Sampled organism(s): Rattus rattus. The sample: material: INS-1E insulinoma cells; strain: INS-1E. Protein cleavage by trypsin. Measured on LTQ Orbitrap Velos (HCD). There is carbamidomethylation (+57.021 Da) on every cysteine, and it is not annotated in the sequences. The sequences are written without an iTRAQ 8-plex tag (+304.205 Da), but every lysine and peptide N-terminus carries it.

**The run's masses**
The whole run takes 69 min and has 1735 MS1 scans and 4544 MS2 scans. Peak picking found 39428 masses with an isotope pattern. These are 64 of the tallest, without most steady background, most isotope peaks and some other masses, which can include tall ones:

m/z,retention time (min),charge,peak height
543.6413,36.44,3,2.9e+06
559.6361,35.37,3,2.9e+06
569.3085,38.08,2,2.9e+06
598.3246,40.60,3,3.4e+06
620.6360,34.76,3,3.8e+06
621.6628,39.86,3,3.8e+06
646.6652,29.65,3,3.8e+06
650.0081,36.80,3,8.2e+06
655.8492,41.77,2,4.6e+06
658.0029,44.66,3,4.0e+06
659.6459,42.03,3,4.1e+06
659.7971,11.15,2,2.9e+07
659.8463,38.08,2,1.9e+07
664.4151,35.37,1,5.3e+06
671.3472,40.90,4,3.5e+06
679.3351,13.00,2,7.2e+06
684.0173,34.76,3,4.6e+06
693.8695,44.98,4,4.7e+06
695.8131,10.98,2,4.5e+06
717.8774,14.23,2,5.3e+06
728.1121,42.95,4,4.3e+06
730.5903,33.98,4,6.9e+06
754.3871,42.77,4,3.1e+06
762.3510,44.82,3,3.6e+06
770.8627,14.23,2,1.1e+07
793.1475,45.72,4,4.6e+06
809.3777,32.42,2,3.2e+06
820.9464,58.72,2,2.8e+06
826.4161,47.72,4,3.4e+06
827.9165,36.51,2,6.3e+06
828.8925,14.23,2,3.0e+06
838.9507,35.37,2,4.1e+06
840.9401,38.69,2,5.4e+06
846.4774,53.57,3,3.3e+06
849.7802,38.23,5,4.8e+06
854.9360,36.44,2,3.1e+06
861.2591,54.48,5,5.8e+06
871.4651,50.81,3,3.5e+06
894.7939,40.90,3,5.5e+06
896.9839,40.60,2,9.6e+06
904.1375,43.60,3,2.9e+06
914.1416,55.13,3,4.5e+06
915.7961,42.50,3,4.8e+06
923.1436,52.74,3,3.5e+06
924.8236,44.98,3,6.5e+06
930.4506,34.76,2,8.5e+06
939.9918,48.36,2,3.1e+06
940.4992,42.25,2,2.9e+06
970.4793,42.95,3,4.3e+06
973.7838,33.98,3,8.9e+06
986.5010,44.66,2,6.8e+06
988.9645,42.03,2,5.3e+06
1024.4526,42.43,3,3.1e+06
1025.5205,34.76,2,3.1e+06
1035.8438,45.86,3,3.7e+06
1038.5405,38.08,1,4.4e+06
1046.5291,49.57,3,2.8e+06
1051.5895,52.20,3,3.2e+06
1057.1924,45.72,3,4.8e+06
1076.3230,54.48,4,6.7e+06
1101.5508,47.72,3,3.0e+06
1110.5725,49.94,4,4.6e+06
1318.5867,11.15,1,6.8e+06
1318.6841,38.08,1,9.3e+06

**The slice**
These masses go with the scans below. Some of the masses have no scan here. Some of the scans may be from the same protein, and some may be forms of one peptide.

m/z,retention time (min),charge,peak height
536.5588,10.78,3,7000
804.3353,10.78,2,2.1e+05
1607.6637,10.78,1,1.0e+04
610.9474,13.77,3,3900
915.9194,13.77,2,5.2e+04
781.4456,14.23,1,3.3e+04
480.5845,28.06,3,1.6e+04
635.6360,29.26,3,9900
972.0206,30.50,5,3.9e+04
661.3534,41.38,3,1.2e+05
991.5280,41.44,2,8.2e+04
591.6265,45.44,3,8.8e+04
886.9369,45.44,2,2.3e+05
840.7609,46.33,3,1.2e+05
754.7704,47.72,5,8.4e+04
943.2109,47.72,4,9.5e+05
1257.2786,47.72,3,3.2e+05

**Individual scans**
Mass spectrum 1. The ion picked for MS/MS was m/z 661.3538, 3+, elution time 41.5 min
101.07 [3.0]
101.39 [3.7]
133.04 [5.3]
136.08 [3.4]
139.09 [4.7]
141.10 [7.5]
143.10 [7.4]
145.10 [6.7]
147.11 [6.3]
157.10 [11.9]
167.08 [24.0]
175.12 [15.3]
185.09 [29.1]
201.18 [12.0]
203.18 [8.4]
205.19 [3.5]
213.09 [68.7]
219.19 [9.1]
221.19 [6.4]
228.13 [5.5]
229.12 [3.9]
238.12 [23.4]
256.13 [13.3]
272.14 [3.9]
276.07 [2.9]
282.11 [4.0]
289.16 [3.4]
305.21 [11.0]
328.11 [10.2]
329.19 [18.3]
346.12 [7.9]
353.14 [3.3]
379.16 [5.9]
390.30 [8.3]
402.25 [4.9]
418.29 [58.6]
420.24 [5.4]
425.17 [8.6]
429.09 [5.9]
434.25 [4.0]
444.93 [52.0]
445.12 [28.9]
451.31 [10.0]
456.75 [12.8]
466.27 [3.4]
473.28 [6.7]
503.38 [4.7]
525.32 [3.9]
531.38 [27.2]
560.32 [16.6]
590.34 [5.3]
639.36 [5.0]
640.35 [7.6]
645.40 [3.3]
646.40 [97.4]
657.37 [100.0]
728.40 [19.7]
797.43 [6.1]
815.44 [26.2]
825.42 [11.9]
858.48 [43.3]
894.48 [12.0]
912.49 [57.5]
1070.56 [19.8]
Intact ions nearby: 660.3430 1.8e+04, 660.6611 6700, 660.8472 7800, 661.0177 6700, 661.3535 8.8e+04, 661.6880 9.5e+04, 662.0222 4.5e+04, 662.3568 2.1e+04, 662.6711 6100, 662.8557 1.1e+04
Suggested sequence: LLDPDPDPSAPSALNR, probability 99%
Fragment annotation: 657.37 y6, 646.40 b3, 213.09 internal DP, 418.29 b1, 912.49 y9, 858.48 b5, 185.09 internal PS, 531.38 b2, 815.44 y8, 167.08 internal PS-18, 238.12 internal PSA-18, 1070.56 b7, 728.40 y7, 329.19 y6^2, 560.32 y5, 175.12 y1, 256.13 internal PSA, 456.75 y9^2, 894.48 y9-18, 157.10 internal PS-28, 305.21 cleaved tag, 328.11 internal DPD, 425.17 internal DPDP, 390.30 a1, 640.35 y6-17, 473.28 y4, 797.43 y8-18, 228.13 internal LN, 639.36 y6-18, 402.25 y3, 503.38 a2, 229.12 internal LD, 272.14 y2-17, 289.16 y2

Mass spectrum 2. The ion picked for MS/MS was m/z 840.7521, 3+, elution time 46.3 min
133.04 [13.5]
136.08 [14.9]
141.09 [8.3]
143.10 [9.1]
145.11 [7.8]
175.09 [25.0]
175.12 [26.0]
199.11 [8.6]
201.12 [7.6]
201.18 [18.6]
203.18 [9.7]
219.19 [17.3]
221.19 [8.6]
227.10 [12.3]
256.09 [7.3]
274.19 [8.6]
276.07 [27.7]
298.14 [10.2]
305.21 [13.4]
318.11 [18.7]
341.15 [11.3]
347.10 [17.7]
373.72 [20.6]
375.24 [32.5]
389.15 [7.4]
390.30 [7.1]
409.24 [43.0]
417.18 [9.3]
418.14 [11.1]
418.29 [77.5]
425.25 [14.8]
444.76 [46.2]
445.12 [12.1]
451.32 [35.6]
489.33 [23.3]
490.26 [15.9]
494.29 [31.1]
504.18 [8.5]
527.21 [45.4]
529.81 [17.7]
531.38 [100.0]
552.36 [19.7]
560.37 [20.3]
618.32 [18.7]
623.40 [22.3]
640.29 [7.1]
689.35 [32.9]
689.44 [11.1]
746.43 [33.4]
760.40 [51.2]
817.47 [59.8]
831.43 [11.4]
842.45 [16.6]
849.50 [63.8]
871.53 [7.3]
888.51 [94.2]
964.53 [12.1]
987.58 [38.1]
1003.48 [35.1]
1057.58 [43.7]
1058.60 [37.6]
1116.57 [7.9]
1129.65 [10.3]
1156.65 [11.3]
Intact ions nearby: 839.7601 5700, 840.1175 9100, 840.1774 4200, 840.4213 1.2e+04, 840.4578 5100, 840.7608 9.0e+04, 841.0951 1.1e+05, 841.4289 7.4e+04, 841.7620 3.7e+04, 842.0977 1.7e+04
Suggested sequence: LAAEGAAVAACDLDGAAAQDTVR, probability 90%
Fragment annotation: 888.51 b7, 418.29 b1, 817.47 b6, 760.40 y7, 987.58 b8, 1003.48 y10, 746.43 b5, 375.24 y3, 276.07 internal CD, 175.12 y1, 489.33 b2, 560.37 b3, 618.32 y5, 347.10 internal ACD, 490.26 y4, 133.04 imm C(cam), 305.21 cleaved tag, 831.43 y8, 418.14 internal AACD, 1129.65 b10, 274.19 y2, 504.18 internal CDLD, 1116.57 y11, 201.12 internal TV, 389.15 internal CDL, 390.30 a1

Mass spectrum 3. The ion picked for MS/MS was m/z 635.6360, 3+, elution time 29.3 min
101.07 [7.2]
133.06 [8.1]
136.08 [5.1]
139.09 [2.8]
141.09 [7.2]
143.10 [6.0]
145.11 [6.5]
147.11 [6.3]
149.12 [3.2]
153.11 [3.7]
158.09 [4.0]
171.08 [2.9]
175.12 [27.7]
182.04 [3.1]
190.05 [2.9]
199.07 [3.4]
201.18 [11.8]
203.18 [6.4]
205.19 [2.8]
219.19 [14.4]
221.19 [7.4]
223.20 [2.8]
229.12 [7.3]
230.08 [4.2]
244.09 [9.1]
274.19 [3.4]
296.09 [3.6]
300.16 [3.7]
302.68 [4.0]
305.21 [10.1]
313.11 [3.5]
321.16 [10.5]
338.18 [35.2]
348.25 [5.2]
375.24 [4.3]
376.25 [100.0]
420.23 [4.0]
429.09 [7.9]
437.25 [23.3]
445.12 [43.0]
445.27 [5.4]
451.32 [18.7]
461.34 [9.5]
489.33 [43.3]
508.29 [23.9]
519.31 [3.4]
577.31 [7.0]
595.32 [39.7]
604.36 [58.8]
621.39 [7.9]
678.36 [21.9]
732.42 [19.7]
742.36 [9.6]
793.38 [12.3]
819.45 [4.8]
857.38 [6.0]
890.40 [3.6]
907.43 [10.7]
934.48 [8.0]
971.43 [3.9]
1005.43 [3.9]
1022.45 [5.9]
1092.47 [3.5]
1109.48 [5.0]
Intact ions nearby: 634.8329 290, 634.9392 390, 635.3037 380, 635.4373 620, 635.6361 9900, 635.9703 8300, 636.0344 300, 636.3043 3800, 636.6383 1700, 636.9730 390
Suggested sequence: ALDQSDNDM[Oxidation]SAVYR, probability 99%
Fragment annotation: 376.25 b1, 604.36 b3, 489.33 b2, 595.32 y5, 338.18 y2, 175.12 y1, 508.29 y4, 437.25 y3, 678.36 y6-64, 732.42 b4, 793.38 y7-64, 907.43 y8-64, 321.16 y2-17, 305.21 cleaved tag, 742.36 y6, 461.34 a2, 244.09 internal DQ, 934.48 b6, 229.12 internal LD, 101.07 imm Q, 577.31 y5-18, 857.38 y7, 1022.45 y9-64, 348.25 a1, 136.08 imm Y, 1109.48 y10-64, 819.45 b5, 230.08 internal DN, 158.09 y1-17, 971.43 y8

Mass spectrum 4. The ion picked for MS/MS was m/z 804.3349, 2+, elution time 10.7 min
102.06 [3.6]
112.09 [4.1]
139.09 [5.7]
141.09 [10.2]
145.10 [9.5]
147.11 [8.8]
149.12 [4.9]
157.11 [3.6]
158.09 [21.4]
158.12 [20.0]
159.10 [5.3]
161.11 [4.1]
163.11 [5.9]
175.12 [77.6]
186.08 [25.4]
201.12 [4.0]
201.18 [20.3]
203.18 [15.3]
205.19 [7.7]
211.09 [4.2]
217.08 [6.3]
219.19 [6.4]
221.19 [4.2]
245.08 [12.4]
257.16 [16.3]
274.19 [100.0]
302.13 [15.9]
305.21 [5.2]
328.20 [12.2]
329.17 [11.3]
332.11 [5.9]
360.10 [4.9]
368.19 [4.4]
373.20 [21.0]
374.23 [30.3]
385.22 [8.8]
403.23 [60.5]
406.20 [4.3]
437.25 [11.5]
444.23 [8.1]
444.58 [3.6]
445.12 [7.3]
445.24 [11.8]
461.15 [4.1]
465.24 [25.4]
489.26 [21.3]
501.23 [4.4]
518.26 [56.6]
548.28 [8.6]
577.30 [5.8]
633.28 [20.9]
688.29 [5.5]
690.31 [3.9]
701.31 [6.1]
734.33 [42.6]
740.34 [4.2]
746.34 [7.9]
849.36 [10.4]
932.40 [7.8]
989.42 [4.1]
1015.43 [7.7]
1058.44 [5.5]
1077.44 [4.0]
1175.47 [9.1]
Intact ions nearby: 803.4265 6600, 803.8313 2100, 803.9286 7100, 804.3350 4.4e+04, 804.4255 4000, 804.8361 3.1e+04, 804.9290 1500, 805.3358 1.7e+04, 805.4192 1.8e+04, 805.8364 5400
Suggested sequence: CM[Oxidation]M[Oxidation]DTDDEVR, probability 99%
Fragment annotation: 274.19 y2, 175.12 y1, 403.23 y3, 518.26 y4, 734.33 y6, 465.24 b1, 158.09 y1-17, 633.28 y5, 257.16 y2-17, 245.08 internal DE, 437.25 a1, 849.36 y7, 385.22 y3-18, 548.28 b2-64, 932.40 y8-64, 217.08 internal DT, 332.11 internal DTD, 305.21 cleaved tag, 360.10 internal DDE, 501.23 y4-17, 461.15 internal TDDE, 112.09 imm R-17, 102.06 imm E, 157.11 y1-18

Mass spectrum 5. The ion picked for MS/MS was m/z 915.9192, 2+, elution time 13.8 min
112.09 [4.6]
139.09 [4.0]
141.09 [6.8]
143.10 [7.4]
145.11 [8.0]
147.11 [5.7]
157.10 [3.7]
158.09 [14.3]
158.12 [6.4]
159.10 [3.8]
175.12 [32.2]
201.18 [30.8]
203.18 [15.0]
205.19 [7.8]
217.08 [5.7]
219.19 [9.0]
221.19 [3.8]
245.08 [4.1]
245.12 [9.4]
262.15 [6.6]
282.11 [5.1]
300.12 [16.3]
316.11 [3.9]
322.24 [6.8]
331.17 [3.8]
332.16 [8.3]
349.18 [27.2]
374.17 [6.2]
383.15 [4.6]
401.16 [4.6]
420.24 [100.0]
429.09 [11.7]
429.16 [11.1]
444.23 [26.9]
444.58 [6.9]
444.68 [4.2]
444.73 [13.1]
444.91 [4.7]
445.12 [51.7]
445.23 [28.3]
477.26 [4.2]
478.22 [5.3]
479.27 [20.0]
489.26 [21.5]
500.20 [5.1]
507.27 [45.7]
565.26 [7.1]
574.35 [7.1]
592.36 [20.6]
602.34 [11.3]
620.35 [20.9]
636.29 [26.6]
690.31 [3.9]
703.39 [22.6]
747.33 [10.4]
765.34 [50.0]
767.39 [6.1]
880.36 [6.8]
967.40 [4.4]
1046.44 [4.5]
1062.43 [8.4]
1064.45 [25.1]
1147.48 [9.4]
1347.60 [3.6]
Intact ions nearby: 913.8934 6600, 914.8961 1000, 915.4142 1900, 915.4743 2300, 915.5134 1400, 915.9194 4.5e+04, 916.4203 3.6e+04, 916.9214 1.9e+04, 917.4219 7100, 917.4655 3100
Suggested sequence: DSLM[Oxidation]PSDEASESSR, probability 99%
Fragment annotation: 420.24 b1, 765.34 y7, 507.27 b2, 175.12 y1, 349.18 y3, 636.29 y6, 1064.45 y10, 703.39 b4-64, 489.26 b2-18, 620.35 b3, 592.36 a3, 479.27 a2, 300.12 internal PSD, 158.09 y1-17, 602.34 b3-18, 429.16 internal PSDE, 747.33 y7-18, 1147.48 y11-64, 245.12 y2-17, 332.16 y3-17, 565.26 y5, 880.36 y8, 262.15 y2, 767.39 b4, 217.08 internal SE, 478.22 y4, 500.20 internal PSDEA, 282.11 internal PSD-18, 112.09 imm R-17, 1046.44 y10-18, 967.40 y9, 245.08 internal DE, 316.11 internal DEA, 331.17 y3-18, 1347.60 y13-64

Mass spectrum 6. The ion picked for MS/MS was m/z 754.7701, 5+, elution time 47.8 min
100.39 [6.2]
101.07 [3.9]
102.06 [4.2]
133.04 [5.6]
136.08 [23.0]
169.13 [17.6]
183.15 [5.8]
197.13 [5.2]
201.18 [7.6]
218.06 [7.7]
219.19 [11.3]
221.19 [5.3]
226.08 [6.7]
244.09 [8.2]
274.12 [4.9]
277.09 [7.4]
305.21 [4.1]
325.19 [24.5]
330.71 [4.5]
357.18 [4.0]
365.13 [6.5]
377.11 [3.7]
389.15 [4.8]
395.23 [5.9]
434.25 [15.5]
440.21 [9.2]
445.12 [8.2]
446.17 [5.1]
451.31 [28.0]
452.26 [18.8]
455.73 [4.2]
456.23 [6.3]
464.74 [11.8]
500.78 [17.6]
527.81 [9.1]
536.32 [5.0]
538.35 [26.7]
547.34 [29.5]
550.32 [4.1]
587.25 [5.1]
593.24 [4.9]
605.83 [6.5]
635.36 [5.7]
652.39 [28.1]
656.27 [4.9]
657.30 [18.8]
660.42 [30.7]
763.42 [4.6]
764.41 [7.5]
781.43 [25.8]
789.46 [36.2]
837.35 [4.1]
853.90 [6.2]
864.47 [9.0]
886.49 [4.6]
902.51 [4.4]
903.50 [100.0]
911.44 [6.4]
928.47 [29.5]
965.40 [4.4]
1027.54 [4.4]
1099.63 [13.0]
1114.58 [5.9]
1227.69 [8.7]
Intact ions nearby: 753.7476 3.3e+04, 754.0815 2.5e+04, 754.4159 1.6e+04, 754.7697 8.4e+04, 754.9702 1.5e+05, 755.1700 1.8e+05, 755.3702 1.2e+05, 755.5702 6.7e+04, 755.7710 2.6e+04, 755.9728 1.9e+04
Suggested sequence: ELLENPVQPINDM[Oxidation]SYFGCLDSVM[Oxidation]ENSK, probability 99%
Fragment annotation: 903.50 b5, 789.46 b4, 660.42 b3, 547.34 b2, 928.47 y5, 652.39 y3, 451.31 y1, 538.35 y2, 781.43 y4, 325.19 internal PVQ, 136.08 imm Y, 169.13 internal PV-28, 434.25 b1, 1099.63 b7, 464.74 y5^2, 440.21 internal ENPV, 864.47 y5-64, 1227.69 b8, 244.09 internal EN, 218.06 internal GC, 764.41 y4-17, 277.09 internal M[Oxidation]E, 226.08 internal EN-18, 365.13 internal FGC, 911.44 y5-17, 456.23 y5-17^2, 853.90 y12^2, 1114.58 y7, 635.36 y3-17, 133.04 imm C(cam), 197.13 internal PV, 446.17 internal GCLD, 587.25 internal PINDM[Oxidation], 274.12 internal CL, 389.15 internal CLD, 886.49 b5-17, 763.42 y4-18, 1027.54 y6, 455.73 y5-18^2, 102.06 imm E, 305.21 cleaved tag, 357.18 internal LEN, 101.07 imm Q, 377.11 internal NDM[Oxidation]

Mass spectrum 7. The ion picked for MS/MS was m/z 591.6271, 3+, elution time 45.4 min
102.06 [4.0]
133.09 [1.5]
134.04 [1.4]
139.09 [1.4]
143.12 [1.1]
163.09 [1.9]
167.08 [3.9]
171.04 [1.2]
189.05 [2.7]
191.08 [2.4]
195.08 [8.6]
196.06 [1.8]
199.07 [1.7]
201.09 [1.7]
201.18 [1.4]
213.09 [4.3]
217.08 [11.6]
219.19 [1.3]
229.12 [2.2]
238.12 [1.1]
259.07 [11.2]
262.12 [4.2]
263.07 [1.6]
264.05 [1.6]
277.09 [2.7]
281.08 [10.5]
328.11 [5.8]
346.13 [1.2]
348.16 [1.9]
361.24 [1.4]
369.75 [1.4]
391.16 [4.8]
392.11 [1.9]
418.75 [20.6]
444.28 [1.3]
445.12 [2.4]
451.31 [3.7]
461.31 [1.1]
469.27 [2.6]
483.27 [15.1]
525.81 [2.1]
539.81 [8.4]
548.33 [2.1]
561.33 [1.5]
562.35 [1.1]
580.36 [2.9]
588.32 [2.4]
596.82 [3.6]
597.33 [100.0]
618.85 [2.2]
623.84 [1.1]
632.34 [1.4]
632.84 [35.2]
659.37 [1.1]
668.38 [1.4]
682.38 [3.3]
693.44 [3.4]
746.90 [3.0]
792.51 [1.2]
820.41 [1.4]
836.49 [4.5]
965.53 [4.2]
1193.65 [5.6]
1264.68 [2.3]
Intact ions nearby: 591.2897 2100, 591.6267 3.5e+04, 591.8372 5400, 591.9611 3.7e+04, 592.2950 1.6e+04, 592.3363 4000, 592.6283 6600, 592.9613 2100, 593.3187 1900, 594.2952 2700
Suggested sequence: RFLDELDAVEM[Oxidation]D, probability 99%
Fragment annotation: 597.33 b7^2, 632.84 b8^2, 418.75 b4^2, 483.27 b5^2, 217.08 y2-64, 259.07 internal EM[Oxidation]-18, 281.08 y2, 539.81 b6^2, 1193.65 b7, 836.49 b4, 965.53 b5, 102.06 imm E, 682.38 b9^2, 746.90 b10^2, 277.09 internal EM[Oxidation], 588.32 b7-18^2, 1264.68 b8, 229.12 internal LD, 392.11 y3-18, 263.07 y2-18, 134.04 y1, 361.24 b3^2, 820.41 b11^2, 346.13 y3-64, 623.84 b8-18^2, 461.31 b1

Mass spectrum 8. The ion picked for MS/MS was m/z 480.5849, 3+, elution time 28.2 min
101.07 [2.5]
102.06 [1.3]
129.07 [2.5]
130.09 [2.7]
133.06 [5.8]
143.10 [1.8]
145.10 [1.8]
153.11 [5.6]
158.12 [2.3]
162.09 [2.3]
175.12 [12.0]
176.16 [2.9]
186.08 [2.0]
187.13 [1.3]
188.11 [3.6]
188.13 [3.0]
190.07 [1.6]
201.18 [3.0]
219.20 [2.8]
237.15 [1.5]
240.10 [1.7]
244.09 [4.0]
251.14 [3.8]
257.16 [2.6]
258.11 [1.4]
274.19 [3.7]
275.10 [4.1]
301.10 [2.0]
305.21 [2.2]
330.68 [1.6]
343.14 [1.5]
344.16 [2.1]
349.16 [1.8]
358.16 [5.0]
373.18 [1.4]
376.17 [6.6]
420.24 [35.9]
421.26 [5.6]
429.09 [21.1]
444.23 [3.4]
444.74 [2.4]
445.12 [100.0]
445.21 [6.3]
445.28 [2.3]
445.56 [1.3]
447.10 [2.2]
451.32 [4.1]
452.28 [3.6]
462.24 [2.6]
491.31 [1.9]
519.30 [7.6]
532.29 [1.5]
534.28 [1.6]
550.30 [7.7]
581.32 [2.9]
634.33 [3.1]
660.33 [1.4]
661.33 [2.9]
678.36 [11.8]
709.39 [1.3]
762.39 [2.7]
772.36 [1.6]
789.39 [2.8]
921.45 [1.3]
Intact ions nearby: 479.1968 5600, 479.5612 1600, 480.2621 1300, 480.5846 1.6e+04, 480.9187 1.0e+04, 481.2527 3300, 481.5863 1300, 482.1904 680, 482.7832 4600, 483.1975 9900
Suggested sequence: unknown

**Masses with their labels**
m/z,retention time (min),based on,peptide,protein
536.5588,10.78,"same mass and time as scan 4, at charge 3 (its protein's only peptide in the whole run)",CM[Oxidation]M[Oxidation]DTDDEVR,Copg2 (rests on one peptide)
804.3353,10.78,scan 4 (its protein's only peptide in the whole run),CM[Oxidation]M[Oxidation]DTDDEVR,Copg2 (rests on one peptide)
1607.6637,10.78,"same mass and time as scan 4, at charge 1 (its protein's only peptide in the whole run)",CM[Oxidation]M[Oxidation]DTDDEVR,Copg2 (rests on one peptide)
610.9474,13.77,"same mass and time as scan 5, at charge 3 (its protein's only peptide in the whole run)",DSLM[Oxidation]PSDEASESSR,Cacnb3 (rests on one peptide)
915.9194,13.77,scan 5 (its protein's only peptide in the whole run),DSLM[Oxidation]PSDEASESSR,Cacnb3 (rests on one peptide)
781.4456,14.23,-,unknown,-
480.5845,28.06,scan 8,unknown,-
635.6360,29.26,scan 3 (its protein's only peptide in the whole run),ALDQSDNDM[Oxidation]SAVYR,Glyr1 (rests on one peptide)
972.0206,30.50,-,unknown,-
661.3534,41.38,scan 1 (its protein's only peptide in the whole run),LLDPDPDPSAPSALNR,Nacad (rests on one peptide)
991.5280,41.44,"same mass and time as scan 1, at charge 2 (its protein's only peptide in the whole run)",LLDPDPDPSAPSALNR,Nacad (rests on one peptide)
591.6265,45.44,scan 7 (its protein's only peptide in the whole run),RFLDELDAVEM[Oxidation]D,Polr1c (rests on one peptide)
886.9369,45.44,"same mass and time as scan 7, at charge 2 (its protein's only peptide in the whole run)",RFLDELDAVEM[Oxidation]D,Polr1c (rests on one peptide)
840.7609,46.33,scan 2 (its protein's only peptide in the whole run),LAAEGAAVAACDLDGAAAQDTVR,Hsd17b8 (rests on one peptide)
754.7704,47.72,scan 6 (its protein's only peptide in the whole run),ELLENPVQPINDM[Oxidation]SYFGCLDSVM[Oxidation]ENSK,Tln1 (rests on one peptide)
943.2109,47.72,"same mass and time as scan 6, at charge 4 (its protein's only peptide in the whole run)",ELLENPVQPINDM[Oxidation]SYFGCLDSVM[Oxidation]ENSK,Tln1 (rests on one peptide)
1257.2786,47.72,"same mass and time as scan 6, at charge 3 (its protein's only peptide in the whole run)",ELLENPVQPINDM[Oxidation]SYFGCLDSVM[Oxidation]ENSK,Tln1 (rests on one peptide)